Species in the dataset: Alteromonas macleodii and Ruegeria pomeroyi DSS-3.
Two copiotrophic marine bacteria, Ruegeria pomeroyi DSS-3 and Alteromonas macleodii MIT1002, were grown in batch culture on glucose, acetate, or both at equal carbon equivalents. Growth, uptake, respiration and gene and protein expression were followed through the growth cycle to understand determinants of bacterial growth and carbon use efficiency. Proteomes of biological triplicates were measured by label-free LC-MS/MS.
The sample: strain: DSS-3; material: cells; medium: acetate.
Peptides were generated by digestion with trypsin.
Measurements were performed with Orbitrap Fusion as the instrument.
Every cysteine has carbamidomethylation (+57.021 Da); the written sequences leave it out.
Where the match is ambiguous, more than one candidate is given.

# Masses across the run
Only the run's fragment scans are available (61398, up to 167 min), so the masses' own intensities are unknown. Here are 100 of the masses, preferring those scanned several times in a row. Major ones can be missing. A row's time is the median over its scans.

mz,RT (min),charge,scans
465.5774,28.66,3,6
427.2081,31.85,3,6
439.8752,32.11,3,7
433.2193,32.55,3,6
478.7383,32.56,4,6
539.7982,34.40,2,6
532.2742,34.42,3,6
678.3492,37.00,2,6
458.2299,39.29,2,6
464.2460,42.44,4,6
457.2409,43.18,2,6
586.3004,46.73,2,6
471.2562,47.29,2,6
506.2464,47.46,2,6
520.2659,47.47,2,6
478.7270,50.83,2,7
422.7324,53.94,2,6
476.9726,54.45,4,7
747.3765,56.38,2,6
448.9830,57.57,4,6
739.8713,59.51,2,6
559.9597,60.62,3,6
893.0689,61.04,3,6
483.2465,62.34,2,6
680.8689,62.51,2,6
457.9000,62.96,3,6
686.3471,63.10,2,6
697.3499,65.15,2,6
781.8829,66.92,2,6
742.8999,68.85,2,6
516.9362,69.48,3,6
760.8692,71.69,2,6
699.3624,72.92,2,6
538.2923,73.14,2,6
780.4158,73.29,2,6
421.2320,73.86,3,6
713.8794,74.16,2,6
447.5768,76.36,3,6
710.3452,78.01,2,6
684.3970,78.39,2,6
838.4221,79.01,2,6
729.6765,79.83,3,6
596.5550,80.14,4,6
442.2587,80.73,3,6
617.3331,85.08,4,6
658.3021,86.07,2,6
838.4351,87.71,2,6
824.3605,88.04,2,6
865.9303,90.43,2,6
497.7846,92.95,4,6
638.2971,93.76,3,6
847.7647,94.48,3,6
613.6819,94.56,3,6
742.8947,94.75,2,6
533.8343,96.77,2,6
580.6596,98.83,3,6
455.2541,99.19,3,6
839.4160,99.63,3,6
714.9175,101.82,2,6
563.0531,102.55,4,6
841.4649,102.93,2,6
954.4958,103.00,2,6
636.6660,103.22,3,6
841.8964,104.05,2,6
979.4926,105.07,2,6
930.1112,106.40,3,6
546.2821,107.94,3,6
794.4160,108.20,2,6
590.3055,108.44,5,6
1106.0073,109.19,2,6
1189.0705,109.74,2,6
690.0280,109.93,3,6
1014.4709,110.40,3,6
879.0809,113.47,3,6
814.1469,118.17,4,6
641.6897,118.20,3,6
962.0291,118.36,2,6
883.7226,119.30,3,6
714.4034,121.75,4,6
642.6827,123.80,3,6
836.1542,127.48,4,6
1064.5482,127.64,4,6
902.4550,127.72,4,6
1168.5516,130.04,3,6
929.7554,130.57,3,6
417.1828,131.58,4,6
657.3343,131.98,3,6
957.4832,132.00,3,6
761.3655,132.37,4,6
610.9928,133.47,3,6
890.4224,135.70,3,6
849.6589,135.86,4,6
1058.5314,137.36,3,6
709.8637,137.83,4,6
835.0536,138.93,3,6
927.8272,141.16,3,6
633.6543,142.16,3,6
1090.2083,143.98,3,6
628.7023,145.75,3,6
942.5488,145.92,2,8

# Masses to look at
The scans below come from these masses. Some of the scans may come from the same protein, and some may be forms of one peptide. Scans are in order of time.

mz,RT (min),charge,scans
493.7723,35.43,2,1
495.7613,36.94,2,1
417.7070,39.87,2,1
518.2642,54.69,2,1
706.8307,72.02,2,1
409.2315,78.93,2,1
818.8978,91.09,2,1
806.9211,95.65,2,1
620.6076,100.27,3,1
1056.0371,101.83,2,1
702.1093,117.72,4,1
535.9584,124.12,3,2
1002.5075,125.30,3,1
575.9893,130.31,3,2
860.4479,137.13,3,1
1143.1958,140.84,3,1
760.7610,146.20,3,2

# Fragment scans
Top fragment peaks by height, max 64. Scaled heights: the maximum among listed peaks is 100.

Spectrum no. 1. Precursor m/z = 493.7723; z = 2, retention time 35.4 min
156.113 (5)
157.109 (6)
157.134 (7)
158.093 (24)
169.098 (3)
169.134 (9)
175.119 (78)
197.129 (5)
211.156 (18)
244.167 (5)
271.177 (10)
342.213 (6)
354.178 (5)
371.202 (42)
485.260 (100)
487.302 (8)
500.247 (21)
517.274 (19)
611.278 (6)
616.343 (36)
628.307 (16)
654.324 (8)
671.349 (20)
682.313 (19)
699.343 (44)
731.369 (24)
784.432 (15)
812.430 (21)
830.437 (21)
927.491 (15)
Peak assignments: y1+ +R at 175.119; y4+ +QAL at 487.302; y5+ +E at 616.343; y6+ +D at 731.369; y7+ +V at 830.437; b3+ +RVD at 371.202; b4+ +E at 500.247; b5+ +Q at 628.307; b6+ +A at 699.343; b7+ +L at 812.430; y1-H2O+ at 157.109; y1-NH3+ at 158.093; y2-NH3+ at 271.177; y3-NH3+ at 342.213; b3-NH3+ at 354.178; b5-NH3+ at 611.278; b6-NH3+ at 682.313; a6+ at 671.349; a7+ at 784.432; precursor-NH3++ at 485.260
ID: RVDEQALR (almost certain, 99%)
Source protein: Transcription-repair-coupling factor (mfd, Q5LRQ1)

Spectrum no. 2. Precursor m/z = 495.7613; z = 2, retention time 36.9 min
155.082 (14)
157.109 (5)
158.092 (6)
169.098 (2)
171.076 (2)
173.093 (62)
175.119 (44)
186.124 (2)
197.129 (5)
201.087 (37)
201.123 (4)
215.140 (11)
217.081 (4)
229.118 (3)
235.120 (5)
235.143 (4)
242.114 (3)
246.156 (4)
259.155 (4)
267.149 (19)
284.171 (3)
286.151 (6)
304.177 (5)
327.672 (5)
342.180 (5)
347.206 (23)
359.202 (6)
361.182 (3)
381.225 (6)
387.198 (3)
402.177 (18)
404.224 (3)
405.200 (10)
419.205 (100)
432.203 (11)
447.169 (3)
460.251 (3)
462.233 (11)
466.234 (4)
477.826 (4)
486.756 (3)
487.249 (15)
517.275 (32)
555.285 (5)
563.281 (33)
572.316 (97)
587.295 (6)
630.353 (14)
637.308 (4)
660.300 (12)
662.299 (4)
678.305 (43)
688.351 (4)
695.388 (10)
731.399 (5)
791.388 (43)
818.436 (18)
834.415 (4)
Peak assignments: y1+ +R at 175.119; y3+ +TQ at 404.224; y5+ +PA at 572.316; y7+ +FD at 834.415; b2+ +RF at 304.177; b3+ +D at 419.205; b5+ +PA at 587.295; y1-H2O+ at 157.109; y1-NH3+ at 158.092; y2-NH3+ at 286.151; y3-NH3+ at 387.198; y5-NH3+ at 555.285; b3-NH3+ at 402.177; precursor-H2O++ at 486.756; precursor-NH3++ at 487.249
ID: RFDPATQR (almost certain, 99%)
Source protein: Transcription-repair-coupling factor (mfd, Q5LRQ1)
Probably mixed in: AEIDTDTAR, charge 2, m/z 496.24; its peaks: b2+ at 201.087; y2+ at 246.156; y3+ at 347.206; y4+ at 462.233; y5+ at 563.281; y6+ at 678.305; y7+ at 791.388

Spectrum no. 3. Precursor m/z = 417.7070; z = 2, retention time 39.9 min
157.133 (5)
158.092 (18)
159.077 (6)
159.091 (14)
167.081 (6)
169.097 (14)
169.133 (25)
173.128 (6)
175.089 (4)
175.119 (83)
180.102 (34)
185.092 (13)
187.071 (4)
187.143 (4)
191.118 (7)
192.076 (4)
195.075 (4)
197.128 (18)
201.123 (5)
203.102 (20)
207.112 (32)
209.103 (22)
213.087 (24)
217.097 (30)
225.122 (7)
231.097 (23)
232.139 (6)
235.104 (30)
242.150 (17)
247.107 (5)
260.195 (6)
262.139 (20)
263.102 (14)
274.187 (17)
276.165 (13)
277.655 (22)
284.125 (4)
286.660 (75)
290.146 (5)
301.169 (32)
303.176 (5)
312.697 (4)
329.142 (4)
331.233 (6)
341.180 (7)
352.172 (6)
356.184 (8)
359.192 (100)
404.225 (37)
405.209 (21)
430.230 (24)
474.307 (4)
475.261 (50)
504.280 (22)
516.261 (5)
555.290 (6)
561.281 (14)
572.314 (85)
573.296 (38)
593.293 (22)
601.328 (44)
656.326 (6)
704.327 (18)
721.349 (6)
Relative to scan 2, the neutral mass is about 156.11 Da lighter. Recurring here: that scan's y1+, y3+ and y5+. Moved by the same mass: that scan's b3+ to 263.102 (b2+ here).
Peak assignments: y1+ +R at 175.119; y2+ +Q at 303.176; y3+ +T at 404.225; y4+ +A at 475.261; y5+ +P at 572.314; y5++ at 286.660; b2+ +FD at 263.102; y1-NH3+ at 158.092; y5-NH3+ at 555.290; y5-H2O++ at 277.655; a2+ at 235.104; DPA internal at 284.125
ID: FDPATQR (almost certain, 99%)
Source protein: Transcription-repair-coupling factor (mfd, Q5LRQ1)
Probably mixed in: IQYAPDK, charge 2, m/z 417.72; its peaks: b2+ at 242.150; y2+ at 262.139; y3+ at 359.192; b3+ at 405.209; y4+ at 430.230; y5+ at 593.293; y6+ at 721.349

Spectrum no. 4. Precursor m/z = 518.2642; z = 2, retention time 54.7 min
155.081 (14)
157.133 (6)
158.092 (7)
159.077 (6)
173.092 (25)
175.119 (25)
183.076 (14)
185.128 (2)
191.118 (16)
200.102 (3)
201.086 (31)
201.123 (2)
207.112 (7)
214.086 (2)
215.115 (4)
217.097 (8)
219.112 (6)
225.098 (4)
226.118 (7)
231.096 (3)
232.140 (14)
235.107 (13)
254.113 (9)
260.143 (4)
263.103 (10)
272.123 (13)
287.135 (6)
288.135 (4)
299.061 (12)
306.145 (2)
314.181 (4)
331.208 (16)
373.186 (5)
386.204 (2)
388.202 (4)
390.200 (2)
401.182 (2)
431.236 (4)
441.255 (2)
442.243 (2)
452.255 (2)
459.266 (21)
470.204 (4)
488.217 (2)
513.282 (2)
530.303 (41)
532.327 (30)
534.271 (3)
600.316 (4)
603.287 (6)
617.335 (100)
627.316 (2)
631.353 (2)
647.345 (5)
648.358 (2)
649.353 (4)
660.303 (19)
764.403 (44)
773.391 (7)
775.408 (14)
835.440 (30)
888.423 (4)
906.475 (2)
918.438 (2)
Peak assignments: y1+ +R at 175.119; y2+ +G at 232.140; y3+ +V at 331.208; y4+ +Q at 459.266; y5+ +A at 530.303; y6+ +S at 617.335; y7+ +F at 764.403; y8+ +A at 835.440; y9+ +A at 906.475; b2+ +EA at 201.086; b3+ +A at 272.123; y1-NH3+ at 158.092; y2-NH3+ at 215.115; y3-NH3+ at 314.181; y4-H2O+ at 441.255; y4-NH3+ at 442.243; y5-NH3+ at 513.282; b2-H2O+ at 183.076; b3-H2O+ at 254.113; b4-H2O+ at 401.182; b5-H2O+ at 488.217; a2+ at 173.092; SA internal at 159.077; AF-CO internal at 191.118; AQ internal at 200.102; FS-CO internal at 207.112; FS-H2O internal at 217.097; AF internal at 219.112; FS internal at 235.107; SAQ internal at 287.135; AFS-H2O internal at 288.135; AFS internal at 306.145; SAQV internal at 386.204
ID: EAAFSAQVGR (almost certain, 99%)
Source protein: Transcription-repair-coupling factor (mfd, Q5LRQ1)

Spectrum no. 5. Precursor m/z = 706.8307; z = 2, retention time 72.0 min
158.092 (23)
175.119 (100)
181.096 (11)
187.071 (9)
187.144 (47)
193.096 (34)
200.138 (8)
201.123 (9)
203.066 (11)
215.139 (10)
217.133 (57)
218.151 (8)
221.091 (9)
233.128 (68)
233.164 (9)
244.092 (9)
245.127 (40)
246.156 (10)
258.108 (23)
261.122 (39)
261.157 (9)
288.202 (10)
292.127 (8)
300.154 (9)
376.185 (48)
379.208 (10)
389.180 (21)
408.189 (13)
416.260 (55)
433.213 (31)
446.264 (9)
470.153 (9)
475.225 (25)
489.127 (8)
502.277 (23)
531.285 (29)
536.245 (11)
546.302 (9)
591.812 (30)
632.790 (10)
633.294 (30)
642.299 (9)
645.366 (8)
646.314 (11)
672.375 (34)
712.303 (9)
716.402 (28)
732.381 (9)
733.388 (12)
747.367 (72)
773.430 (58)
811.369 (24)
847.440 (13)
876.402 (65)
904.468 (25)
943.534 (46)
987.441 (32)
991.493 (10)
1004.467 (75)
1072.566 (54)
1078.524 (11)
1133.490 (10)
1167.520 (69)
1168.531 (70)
Peak assignments: y1+ +R at 175.119; y2+ +L at 288.202; y3+ +Q at 416.260; y4+ +D at 531.285; y5+ +D at 646.314; y6+ +T at 747.367; y7+ +E at 876.402; y8+ +Q at 1004.467; y9+ +Y at 1167.520; y10++ +P at 632.790; b2+ +FP at 245.127; b3+ +Y at 408.189; b4+ +Q at 536.245; y1-NH3+ at 158.092; y8-NH3+ at 987.441; a2+ at 217.133; PYQ internal at 389.180; y10++ 13C at 633.294; y9+ 13C at 1168.531
ID: FPYQETDDQLR as its M+1 isotope (almost certain, 99%)
Source protein: Transcription-repair-coupling factor (mfd, Q5LRQ1)

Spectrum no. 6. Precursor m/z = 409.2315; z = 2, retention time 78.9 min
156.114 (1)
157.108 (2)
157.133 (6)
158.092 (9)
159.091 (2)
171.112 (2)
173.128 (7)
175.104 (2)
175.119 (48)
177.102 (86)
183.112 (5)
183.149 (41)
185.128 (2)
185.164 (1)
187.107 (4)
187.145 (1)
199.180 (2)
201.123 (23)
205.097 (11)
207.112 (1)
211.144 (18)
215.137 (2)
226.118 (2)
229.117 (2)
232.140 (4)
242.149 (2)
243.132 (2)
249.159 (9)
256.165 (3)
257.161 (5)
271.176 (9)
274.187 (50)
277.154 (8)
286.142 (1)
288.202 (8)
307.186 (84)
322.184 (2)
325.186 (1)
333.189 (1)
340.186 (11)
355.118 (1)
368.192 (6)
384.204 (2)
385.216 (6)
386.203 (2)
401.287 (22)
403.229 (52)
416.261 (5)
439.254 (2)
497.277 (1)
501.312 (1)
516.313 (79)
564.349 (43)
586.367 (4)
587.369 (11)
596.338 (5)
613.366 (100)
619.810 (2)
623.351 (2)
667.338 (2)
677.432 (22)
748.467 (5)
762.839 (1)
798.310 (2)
Peak assignments: y1+ +R at 175.119; y2+ +V at 274.187; y3+ +E at 403.229; y4+ +L at 516.313; y5+ +P at 613.366; y5++ at 307.186; b2+ +GF at 205.097; y1-H2O+ at 157.108; y1-NH3+ at 158.092; y2-NH3+ at 257.161; y3-H2O+ at 385.216; y3-NH3+ at 386.203; y5-NH3+ at 596.338; a2+ at 177.102; PL-CO internal at 183.149; EV-CO internal at 201.123; PL internal at 211.144; LE-CO internal at 215.137; EV internal at 229.117; LE internal at 243.132; PLE internal at 340.186; PLEV internal at 439.254
ID: GFPLEVR (almost certain, 99%)
Source protein: Transcription-repair-coupling factor (mfd, Q5LRQ1)

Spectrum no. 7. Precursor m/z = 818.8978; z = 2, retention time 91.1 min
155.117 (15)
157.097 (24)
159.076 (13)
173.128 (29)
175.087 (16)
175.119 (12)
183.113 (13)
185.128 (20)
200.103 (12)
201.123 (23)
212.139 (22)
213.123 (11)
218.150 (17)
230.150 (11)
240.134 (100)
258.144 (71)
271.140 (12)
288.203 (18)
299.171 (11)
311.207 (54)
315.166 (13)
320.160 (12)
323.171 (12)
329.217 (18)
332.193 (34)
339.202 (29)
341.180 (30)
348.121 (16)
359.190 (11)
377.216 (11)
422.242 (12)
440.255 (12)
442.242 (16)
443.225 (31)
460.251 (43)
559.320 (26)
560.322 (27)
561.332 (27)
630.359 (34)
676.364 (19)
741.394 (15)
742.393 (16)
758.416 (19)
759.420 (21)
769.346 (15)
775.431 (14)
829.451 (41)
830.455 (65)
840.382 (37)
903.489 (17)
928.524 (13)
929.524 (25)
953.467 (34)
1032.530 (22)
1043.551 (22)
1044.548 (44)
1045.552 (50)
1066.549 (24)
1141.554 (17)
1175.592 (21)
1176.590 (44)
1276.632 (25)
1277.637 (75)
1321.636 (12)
Peak assignments: y1+ +R at 175.119; y7+ at 769.346; y8+ +A at 840.382; y9+ +I at 953.467; y10+ +L at 1066.549; a2+ at 175.087
ID: MADGPVLIASYSEGAR (highly likely, 90%)
Source protein: Transcription-repair-coupling factor (mfd, Q5LRQ1)

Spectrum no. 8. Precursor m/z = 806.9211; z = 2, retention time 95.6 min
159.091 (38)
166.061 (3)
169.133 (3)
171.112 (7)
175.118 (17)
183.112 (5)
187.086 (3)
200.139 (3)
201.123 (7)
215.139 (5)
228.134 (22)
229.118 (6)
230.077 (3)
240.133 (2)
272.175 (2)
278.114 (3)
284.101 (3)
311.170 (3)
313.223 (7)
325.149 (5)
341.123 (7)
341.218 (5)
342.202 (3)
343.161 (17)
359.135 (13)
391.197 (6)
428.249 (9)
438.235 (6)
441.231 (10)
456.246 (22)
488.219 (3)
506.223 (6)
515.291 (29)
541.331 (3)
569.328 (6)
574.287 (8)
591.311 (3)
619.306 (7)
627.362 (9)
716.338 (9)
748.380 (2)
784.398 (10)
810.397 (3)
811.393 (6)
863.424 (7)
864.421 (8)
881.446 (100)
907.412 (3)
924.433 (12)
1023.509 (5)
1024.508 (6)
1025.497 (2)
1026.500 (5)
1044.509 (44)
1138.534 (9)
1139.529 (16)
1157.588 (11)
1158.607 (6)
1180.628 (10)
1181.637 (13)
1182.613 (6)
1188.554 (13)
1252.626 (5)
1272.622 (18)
Peak assignments: y1+ +R at 175.118; y5+ at 515.291; y8+ +PGD at 784.398; y9+ +P at 881.446; y9++ at 441.231; y10+ +Y at 1044.509; y11+ +I at 1157.588; y12+ +D at 1272.622; b3+ +GGI at 228.134; b4+ +I at 341.218; b5+ +D at 456.246; b6+ +I at 569.328; y9-NH3+ at 864.421; y10-H2O+ at 1026.500; b5-H2O+ at 438.235; a3+ at 200.139; a4+ at 313.223; a5+ at 428.249; a6+ at 541.331; GI internal at 171.112; ID-CO internal at 201.123; ID internal at 229.118; IID internal at 342.202
ID: GGIIDIYPPGDSGPVR (almost certain, 99%)
Source protein: Transcription-repair-coupling factor (mfd, Q5LRQ1)
Probably mixed in: GDWIDVNGQMGYVR, charge 2, m/z 805.37; its peaks: b3+ at 359.135; y7+ at 810.397; y8+ at 924.433; y9+ at 1023.509; y10+ at 1138.534

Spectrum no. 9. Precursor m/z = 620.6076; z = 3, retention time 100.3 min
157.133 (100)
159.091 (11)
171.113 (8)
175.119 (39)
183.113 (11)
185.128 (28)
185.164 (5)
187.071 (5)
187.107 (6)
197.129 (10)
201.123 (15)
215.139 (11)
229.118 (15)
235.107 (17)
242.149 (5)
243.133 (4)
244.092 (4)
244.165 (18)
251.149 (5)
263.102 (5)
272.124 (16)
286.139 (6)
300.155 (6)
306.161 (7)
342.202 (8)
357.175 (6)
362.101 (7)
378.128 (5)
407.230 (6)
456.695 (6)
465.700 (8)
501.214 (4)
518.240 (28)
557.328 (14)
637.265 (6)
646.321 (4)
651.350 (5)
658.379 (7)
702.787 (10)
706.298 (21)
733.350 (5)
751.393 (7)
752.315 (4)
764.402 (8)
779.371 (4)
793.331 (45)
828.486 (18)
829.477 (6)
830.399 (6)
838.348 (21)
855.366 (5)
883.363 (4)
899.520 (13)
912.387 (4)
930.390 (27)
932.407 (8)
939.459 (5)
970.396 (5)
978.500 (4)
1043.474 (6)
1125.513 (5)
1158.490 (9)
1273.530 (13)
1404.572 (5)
Peak assignments: y1+ +R at 175.119; y4+ +PMD at 518.240; y6+ +GM at 706.298; y7+ +S at 793.331; y8+ +H at 930.390; y8++ at 465.700; y9+ +L at 1043.474; y10+ +D at 1158.490; y11+ +D at 1273.530; y11++ at 637.265; y12+ +M at 1404.572; y12++ at 702.787; y13++ +V at 752.315; y15++ +GD at 838.348; b2+ +AI at 185.128; b3+ +G at 242.149; b4+ +D at 357.175; y4-NH3+ at 501.214; y8-H2O+ at 912.387; y8-H2O++ at 456.695; a2+ at 157.133; IG internal at 171.113; DL-CO internal at 201.123; DL internal at 229.118; LH internal at 251.149; GDV internal at 272.124; IGD internal at 286.139; MDD internal at 362.101
ID: AIGDVMDDLHSGMPMDR (almost certain, 99%)
Source protein: Transcription-repair-coupling factor (mfd, Q5LRQ1)

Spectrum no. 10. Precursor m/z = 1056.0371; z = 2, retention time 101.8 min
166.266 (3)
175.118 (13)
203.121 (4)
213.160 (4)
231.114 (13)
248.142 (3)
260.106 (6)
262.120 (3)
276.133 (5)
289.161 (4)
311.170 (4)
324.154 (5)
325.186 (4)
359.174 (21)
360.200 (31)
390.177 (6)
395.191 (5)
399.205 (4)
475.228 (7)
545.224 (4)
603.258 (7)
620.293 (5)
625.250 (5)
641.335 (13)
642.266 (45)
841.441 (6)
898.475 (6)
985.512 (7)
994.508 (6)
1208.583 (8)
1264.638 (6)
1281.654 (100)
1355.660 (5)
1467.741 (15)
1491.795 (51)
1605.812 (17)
Peak assignments: y1+ +R at 175.118; y3+ +GG at 289.161; y4+ +A at 360.200; y5+ +D at 475.228; y9+ at 841.441; y10+ +G at 898.475; y11+ +S at 985.512; y14+ +PQA at 1281.654; y14++ at 641.335; y16+ +PL at 1491.795; y17+ +N at 1605.812; b2+ +VM at 231.114; b3+ +Q at 359.174; b5+ +FN at 620.293; y14-NH3+ at 1264.638; b5-NH3+ at 603.258; a2+ at 203.121; VI internal at 213.160; MQ internal at 260.106; FN internal at 262.120; QF internal at 276.133; GPGV internal at 311.170; NPL internal at 325.186; QFN internal at 390.177
ID: VMQFNPLPQASGPGVIDAGGR (almost certain, 99%)
Source protein: Transcription-repair-coupling factor (mfd, Q5LRQ1)

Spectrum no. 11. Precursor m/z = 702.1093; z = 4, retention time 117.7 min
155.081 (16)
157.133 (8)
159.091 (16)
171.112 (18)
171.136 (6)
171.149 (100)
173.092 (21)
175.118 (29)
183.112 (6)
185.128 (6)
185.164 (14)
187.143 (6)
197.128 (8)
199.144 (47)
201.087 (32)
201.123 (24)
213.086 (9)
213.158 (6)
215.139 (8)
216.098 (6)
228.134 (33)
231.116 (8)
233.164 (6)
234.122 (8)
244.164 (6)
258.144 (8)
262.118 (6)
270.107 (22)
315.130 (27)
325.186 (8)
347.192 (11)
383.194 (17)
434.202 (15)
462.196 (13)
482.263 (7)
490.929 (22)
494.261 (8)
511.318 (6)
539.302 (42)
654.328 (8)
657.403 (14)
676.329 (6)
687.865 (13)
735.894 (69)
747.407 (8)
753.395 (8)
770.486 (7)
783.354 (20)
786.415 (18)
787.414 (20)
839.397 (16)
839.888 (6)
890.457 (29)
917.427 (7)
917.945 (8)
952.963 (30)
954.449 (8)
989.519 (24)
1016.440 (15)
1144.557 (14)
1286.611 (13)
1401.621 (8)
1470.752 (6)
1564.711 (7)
Peak assignments: y1+ +R at 175.118; y5+ at 539.302; y6+ +D at 654.328; y7+ +V at 753.395; y8+ +H at 890.457; y9+ +V at 989.519; y14++ at 735.894; y14+++ at 490.929; y15++ +T at 786.415; b2+ +AE at 201.087; b3+ +N at 315.130; b4+ +F at 462.196; b6+ +LT at 676.329; a2+ at 173.092; a4+ at 434.202; GIG internal at 228.134; PGD internal at 270.107; PGDL internal at 383.194
ID: AENFLTETQSLTPGDLVVHVDHGIGR (highly likely, 90%)
Source protein: Transcription-repair-coupling factor (mfd, Q5LRQ1)
Probably mixed in: VVAGVIYDAAKDEMFFAEK, charge 3, m/z 701.69; its peaks: b2+ at 199.144; y3+ at 347.192; y4+ at 494.261; y8+ at 1016.440; y11+ at 1286.611; y12+ at 1401.621

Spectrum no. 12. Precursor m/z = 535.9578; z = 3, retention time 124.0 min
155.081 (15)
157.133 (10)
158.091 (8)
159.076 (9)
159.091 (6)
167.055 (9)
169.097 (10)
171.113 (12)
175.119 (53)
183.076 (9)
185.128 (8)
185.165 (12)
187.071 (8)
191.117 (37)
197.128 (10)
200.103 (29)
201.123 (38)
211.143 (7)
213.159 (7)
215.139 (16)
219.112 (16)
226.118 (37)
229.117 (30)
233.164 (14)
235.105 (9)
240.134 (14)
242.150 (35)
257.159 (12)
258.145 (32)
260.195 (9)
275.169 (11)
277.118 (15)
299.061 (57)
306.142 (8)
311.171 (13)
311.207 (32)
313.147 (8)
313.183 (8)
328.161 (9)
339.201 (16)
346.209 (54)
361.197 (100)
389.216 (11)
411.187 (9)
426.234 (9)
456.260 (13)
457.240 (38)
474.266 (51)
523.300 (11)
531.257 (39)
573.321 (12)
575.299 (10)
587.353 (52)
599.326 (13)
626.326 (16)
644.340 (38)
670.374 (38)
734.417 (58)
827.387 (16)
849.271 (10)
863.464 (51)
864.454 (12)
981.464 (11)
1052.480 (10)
Peak assignments: y2+ +QK at 275.169; y3+ +A at 346.209; y4+ +Q at 474.266; y5+ +I at 587.353; y6+ +F at 734.417; y7+ +E at 863.464; b2+ +FA at 219.112; b3+ +S at 306.142; b6+ +PAG at 531.257; b7+ +L at 644.340; y2-H2O+ at 257.159; y2-NH3+ at 258.145; y4-NH3+ at 457.240; b7-H2O+ at 626.326; a2+ at 191.117; PAG internal at 226.118; AGL internal at 242.150; SPAG internal at 313.147; QAQ internal at 328.161; PAGL internal at 339.201; FIQ internal at 389.216
ID: FASPAGLVEFIQAQK (almost certain, 99%)
Source protein: Transcription-repair-coupling factor (mfd, Q5LRQ1)

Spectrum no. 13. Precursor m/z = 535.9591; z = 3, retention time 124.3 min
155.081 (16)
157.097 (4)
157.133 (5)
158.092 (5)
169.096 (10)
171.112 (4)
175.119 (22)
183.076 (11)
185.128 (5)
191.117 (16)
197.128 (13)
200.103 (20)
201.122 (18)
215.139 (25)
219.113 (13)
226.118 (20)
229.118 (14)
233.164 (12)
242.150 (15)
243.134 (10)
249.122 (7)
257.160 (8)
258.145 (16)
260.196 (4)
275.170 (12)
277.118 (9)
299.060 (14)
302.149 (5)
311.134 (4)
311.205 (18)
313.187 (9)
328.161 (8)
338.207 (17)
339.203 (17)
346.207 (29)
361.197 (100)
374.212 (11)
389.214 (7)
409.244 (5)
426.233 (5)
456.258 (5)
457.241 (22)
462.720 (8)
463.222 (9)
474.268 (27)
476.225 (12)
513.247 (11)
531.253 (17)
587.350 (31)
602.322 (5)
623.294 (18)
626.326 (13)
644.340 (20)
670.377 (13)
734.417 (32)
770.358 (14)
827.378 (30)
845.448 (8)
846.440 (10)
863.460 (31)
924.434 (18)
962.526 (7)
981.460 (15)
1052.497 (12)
The same precursor as scan 12 and at about the same time. Recurring here: that scan's b6+, b7+, y2+, y3+, y4+, y5+, y6+ and y7+.
Peak assignments: y2+ +QK at 275.170; y3+ +A at 346.207; y4+ +Q at 474.268; y5+ +I at 587.350; y6+ +F at 734.417; y7+ +E at 863.460; y8+ +V at 962.526; b2+ +FA at 219.113; b6+ at 531.253; b7+ +L at 644.340; y2-H2O+ at 257.160; y2-NH3+ at 258.145; y4-H2O+ at 456.258; y4-NH3+ at 457.241; y7-H2O+ at 845.448; y7-NH3+ at 846.440; b6-H2O+ at 513.247; b7-H2O+ at 626.326; a2+ at 191.117; PAG internal at 226.118; AGL internal at 242.150; IQA internal at 313.187; QAQ internal at 328.161; PAGL internal at 339.203; FIQ internal at 389.214
ID: FASPAGLVEFIQAQK (almost certain, 99%)
Source protein: Transcription-repair-coupling factor (mfd, Q5LRQ1)

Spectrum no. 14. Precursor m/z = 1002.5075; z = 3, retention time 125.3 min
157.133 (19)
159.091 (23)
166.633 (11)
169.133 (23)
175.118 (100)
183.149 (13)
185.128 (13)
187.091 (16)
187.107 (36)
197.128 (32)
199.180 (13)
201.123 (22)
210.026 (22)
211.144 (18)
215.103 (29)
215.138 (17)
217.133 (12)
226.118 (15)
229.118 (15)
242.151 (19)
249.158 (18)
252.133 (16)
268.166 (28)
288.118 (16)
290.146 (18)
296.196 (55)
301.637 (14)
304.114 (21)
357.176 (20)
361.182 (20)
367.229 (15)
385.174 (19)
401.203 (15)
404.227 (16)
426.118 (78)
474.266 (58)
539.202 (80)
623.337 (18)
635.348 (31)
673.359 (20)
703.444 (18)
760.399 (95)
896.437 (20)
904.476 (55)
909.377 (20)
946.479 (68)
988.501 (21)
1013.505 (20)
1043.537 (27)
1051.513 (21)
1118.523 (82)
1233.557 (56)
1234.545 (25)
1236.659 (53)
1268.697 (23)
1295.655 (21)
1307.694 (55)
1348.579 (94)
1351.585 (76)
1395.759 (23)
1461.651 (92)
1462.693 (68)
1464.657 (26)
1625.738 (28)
Peak assignments: y1+ +R at 175.118; y2+ +D at 290.146; y3+ +A at 361.182; y4+ +L at 474.266; y6+ +AQ at 673.359; y7+ +S at 760.399; y8+ +W at 946.479; y10+ +GD at 1118.523; y11+ +D at 1233.557; y12+ +D at 1348.579; y13+ +L at 1461.651; y19++ at 1051.513; b3+ +TDS at 304.114; b8+ at 904.476; b12+ at 1268.697; b4-H2O+ at 385.174; LA-CO internal at 157.133; PL-CO internal at 183.149; LA internal at 185.128; SV internal at 187.107; LD-CO internal at 201.123; PL internal at 211.144; LD internal at 229.118; QL internal at 242.151; PPG internal at 252.133; PGL internal at 268.166; Imm-W at 159.091
ID: TDSVYKPLPPGLLYLDDGDWSAQLADR (highly likely, 90%)
Source protein: Transcription-repair-coupling factor (mfd, Q5LRQ1)

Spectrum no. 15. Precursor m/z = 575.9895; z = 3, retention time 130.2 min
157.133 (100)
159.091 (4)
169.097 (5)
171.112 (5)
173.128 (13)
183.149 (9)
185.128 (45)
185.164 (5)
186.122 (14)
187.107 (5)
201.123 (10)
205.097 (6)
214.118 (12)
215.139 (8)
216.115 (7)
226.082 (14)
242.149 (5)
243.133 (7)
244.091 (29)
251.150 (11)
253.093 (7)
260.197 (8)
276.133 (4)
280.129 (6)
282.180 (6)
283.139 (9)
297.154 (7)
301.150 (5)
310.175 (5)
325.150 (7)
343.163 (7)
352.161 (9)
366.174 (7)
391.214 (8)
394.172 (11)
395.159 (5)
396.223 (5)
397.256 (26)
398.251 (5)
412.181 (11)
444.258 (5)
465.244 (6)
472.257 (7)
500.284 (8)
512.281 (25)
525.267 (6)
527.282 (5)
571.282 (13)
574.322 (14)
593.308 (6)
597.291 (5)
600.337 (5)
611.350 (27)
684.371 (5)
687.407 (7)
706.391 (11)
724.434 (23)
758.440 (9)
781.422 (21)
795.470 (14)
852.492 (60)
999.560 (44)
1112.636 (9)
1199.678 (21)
Peak assignments: y2+ +LK at 260.197; y3+ +H at 397.256; y4+ +D at 512.281; y5+ +V at 611.350; y6+ +L at 724.434; y7+ +A at 795.470; y8+ +G at 852.492; y9+ +F at 999.560; y9++ at 500.284; y10+ +L at 1112.636; y11+ +S at 1199.678; y11++ at 600.337; b2+ +AL at 185.128; b5+ +ENV at 527.282; b6-NH3+ at 597.291; b15-H2O++ at 781.422; a2+ at 157.133; VS-H2O internal at 169.097; SL-CO internal at 173.128; NV-CO internal at 186.122; VS internal at 187.107; SL internal at 201.123; FG internal at 205.097; NV internal at 214.118; LE-CO internal at 215.139; EN-H2O internal at 226.082; GAL internal at 242.149; LE internal at 243.133; EN internal at 244.091; HL internal at 251.150; DH internal at 253.093; FGA internal at 276.133; NVS-H2O internal at 283.139; NVS internal at 301.150; ENV-H2O internal at 325.150; ENV internal at 343.163; VDH internal at 352.161; DHL internal at 366.174; LVDH internal at 465.244
ID: ALENVSLFGALVDHLK (almost certain, 99%)
Source protein: Transcription-repair-coupling factor (mfd, Q5LRQ1)
Probably mixed in: IGLGMLTGGGLALANELK, charge 3, m/z 576.66; its peaks: b2+ at 171.112; b5+ at 472.257; y5+ at 574.322; y6+ at 687.407; y7+ at 758.440

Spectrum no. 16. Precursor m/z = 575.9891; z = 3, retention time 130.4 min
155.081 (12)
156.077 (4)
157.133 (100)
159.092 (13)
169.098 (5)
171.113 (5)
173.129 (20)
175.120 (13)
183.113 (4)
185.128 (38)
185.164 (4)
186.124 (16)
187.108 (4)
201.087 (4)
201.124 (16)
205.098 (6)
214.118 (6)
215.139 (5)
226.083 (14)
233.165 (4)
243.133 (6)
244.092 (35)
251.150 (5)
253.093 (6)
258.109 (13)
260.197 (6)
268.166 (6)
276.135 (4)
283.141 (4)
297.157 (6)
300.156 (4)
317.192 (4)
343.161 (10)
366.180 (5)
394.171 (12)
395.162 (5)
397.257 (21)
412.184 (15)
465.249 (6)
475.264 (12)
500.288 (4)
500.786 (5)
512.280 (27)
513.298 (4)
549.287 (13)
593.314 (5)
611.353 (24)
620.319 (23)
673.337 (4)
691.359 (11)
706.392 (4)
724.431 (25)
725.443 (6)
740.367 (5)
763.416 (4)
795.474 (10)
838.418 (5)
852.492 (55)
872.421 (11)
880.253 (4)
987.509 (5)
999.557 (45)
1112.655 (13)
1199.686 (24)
Same precursor as scan 15 and at about the same time. Recurring here: scan 15's y5+, y6+, y7+, y8+, y9+, y9++, y10+ and y11+.
Peak assignments: y2+ +LK at 260.197; y3+ +H at 397.257; y4+ +D at 512.280; y5+ +V at 611.353; y6+ +L at 724.431; y7+ +A at 795.474; y8+ +G at 852.492; y9+ +F at 999.557; y9++ at 500.288; y10+ +L at 1112.655; y11+ +S at 1199.686; b2+ +AL at 185.128; a2+ at 157.133; VS-H2O internal at 169.098; SL-CO internal at 173.129; SL-H2O internal at 183.113; NV-CO internal at 186.124; VS internal at 187.108; SL internal at 201.124; FG internal at 205.098; NV internal at 214.118; LE-CO internal at 215.139; EN-H2O internal at 226.083; LE internal at 243.133; EN internal at 244.092; HL internal at 251.150; DH internal at 253.093; FGA internal at 276.135; ENV internal at 343.161; DHL internal at 366.180; LVDH internal at 465.249; y9++ 13C at 500.786
ID: ALENVSLFGALVDHLK (almost certain, 99%)
Source protein: Transcription-repair-coupling factor (mfd, Q5LRQ1)

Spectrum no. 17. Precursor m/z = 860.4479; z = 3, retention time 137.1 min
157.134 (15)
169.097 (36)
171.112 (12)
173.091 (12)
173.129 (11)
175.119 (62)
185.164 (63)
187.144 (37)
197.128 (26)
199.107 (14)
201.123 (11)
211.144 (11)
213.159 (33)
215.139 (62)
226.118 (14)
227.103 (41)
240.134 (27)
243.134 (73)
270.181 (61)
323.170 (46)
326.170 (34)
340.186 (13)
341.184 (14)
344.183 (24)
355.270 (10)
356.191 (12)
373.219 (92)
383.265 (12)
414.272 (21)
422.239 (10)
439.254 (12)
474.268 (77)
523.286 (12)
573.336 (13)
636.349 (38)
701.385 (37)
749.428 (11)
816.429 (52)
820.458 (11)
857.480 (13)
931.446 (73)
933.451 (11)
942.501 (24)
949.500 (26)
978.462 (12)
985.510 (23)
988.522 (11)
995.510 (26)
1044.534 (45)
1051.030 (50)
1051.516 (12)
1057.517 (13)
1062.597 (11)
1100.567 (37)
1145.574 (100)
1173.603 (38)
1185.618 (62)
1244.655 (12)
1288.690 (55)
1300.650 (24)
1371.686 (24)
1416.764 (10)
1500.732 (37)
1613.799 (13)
Peak assignments: y1+ +R at 175.119; y3+ +PT at 373.219; y4+ +T at 474.268; y5+ +V at 573.336; y6+ +Q at 701.385; y7+ +D at 816.429; y8+ +D at 931.446; y9+ +L at 1044.534; y10+ +T at 1145.574; y11+ +V at 1244.655; b2+ +LE at 243.134; b3+ +T at 344.183; b8+ at 995.510; y3-NH3+ at 356.191; b3-H2O+ at 326.170; b4-H2O+ at 439.254; a2+ at 215.139; PA internal at 169.097; TP-CO internal at 171.112; AT internal at 173.091; TV-CO internal at 173.129; TP internal at 199.107; TV internal at 201.123; LP internal at 211.144; PAA internal at 240.134; PAAT internal at 341.184
ID: LETLFDYLPAATVTLDDQVTPTR (almost certain, 99%)
Source protein: Transcription-repair-coupling factor (mfd, Q5LRQ1)

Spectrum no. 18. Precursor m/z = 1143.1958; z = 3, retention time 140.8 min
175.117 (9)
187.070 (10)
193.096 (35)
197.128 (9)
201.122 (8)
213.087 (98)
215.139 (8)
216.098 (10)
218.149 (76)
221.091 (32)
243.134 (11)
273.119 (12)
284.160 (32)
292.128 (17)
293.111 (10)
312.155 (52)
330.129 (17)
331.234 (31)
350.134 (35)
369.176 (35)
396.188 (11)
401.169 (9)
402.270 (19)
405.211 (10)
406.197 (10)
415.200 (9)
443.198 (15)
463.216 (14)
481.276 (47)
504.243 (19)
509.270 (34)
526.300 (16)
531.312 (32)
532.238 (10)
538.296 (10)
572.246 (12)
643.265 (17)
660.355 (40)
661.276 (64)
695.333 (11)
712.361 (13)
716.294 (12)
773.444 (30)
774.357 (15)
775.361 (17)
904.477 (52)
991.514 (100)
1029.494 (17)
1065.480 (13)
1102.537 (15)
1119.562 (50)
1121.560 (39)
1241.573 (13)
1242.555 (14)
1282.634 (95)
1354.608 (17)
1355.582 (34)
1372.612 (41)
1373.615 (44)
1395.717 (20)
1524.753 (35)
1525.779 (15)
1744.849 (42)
Peak assignments: y2+ +AK at 218.149; y3+ +I at 331.234; y4+ +A at 402.270; y5+ +E at 531.312; y6+ +E at 660.355; y7+ +L at 773.444; y8+ +M at 904.477; y9+ +S at 991.514; y10+ +Q at 1119.562; y11+ +Y at 1282.634; y12+ +L at 1395.717; y13+ +E at 1524.753; y15+ +GY at 1744.849; b6+ at 526.300; b8+ +GE at 712.361; b13+ at 1241.573; b14+ +M at 1372.612; y2-NH3+ at 201.122; y10-NH3+ at 1102.537; b5-NH3+ at 396.188; b6-NH3+ at 509.270; b8-NH3+ at 695.333; b14-H2O+ at 1354.608; b14-NH3+ at 1355.582; GE internal at 187.070; GY-CO internal at 193.096; PD internal at 213.087; EL-CO internal at 215.139; QS internal at 216.098; GY internal at 221.091; EL internal at 243.134; QSG internal at 273.119; YQ internal at 292.128; YE internal at 293.111; PDV internal at 312.155; EEA internal at 330.129; GYE internal at 350.134; PDVG internal at 369.176; LYQ internal at 405.211; YEL internal at 406.197; MPDV internal at 443.198; GYEL internal at 463.216; PDVGY internal at 532.238; PDVGYE internal at 661.276; b14+ 13C at 1373.615
ID: GAGNLLGEEQSGQMPDVGYELYQSMLEEAIAK (highly likely, 90%)
Source protein: Transcription-repair-coupling factor (mfd, Q5LRQ1)

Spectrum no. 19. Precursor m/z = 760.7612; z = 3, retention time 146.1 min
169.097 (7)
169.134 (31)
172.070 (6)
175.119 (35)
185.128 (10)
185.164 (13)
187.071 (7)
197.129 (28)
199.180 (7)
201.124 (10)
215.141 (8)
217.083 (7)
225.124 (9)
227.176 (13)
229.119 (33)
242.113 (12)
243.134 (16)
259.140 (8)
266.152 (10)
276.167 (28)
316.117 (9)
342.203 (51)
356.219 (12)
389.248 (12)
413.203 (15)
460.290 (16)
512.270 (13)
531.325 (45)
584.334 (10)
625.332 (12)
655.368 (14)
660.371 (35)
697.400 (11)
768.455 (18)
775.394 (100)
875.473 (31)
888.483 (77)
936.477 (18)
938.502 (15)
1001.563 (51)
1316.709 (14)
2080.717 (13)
Peak assignments: y1+ +R at 175.119; y2+ +T at 276.167; y3+ +I at 389.248; y4+ +A at 460.290; y5+ +A at 531.325; y6+ +E at 660.371; y7+ +D at 775.394; y8+ +L at 888.483; y9+ +I at 1001.563; y12+ +SEV at 1316.709; b2+ +LD at 229.119; b3+ +L at 342.203; b5+ +IE at 584.334; b7+ +LA at 768.455; y2-NH3+ at 259.140; a2+ at 201.124; AP internal at 169.097; PV-CO internal at 169.134; LA internal at 185.128; PV internal at 197.129; LI-CO internal at 199.180; IT internal at 215.141; SE internal at 217.083; IE-H2O internal at 225.124; LI internal at 227.176; IE internal at 243.134; DEA internal at 316.117; LIE internal at 356.219; PVSE internal at 413.203; PVSEV internal at 512.270
ID: LDLIELAPVSEVILDEAAITR (almost certain, 98%)
Source protein: Transcription-repair-coupling factor (mfd, Q5LRQ1)

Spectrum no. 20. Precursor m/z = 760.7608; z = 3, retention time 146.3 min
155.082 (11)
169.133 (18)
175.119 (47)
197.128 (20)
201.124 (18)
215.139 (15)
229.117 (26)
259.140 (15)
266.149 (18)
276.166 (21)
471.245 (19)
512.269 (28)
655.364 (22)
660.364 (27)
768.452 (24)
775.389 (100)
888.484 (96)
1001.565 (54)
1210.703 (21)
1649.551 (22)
The same precursor as scan 19 and at about the same time. The peaks in common include that scan's b2+, b7+, y1+, y2+, y6+, y7+, y8+ and y9+.
Peak assignments: y1+ +R at 175.119; y2+ +T at 276.166; y6+ at 660.364; y7+ +D at 775.389; y8+ +L at 888.484; y9+ +I at 1001.565; b2+ +LD at 229.117; b7+ at 768.452; y2-NH3+ at 259.140; a2+ at 201.124; PV-CO internal at 169.133; PV internal at 197.128; IT internal at 215.139; DLIE internal at 471.245; PVSEV internal at 512.269
ID: LDLIELAPVSEVILDEAAITR (highly likely, 90%)
Source protein: Transcription-repair-coupling factor (mfd, Q5LRQ1)

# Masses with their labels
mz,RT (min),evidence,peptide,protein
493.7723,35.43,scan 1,RVDEQALR,mfd
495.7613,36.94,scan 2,RFDPATQR,mfd
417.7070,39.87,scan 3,FDPATQR,mfd
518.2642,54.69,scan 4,EAAFSAQVGR,mfd
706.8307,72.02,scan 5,FPYQETDDQLR as its M+1 isotope,mfd
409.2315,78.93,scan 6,GFPLEVR,mfd
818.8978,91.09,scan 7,MADGPVLIASYSEGAR,mfd
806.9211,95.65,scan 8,GGIIDIYPPGDSGPVR,mfd
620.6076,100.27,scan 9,AIGDVMDDLHSGMPMDR,mfd
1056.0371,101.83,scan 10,VMQFNPLPQASGPGVIDAGGR,mfd
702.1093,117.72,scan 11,AENFLTETQSLTPGDLVVHVDHGIGR,mfd
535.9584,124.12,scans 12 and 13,FASPAGLVEFIQAQK,mfd
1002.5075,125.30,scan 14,TDSVYKPLPPGLLYLDDGDWSAQLADR,mfd
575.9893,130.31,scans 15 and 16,ALENVSLFGALVDHLK,mfd
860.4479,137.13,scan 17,LETLFDYLPAATVTLDDQVTPTR,mfd
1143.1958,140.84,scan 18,GAGNLLGEEQSGQMPDVGYELYQSMLEEAIAK,mfd
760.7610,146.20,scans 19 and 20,LDLIELAPVSEVILDEAAITR,mfd

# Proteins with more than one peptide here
- Scans 1, 2, 3, 4, 5, 6, 7, 8, 9, 10, 11, 12, 13, 14, 15, 16, 17, 18, 19 and 20: 17 peptides of Transcription-repair-coupling factor (mfd, Q5LRQ1). These scans cover residues 110-127, 151-166, 179-186, 191-211, 253-275, 299-325, 327-347, 357-372, 375-390, 458-483, 585-612, 663-669, 942-973 and 1083-1097 of its 1142 residues.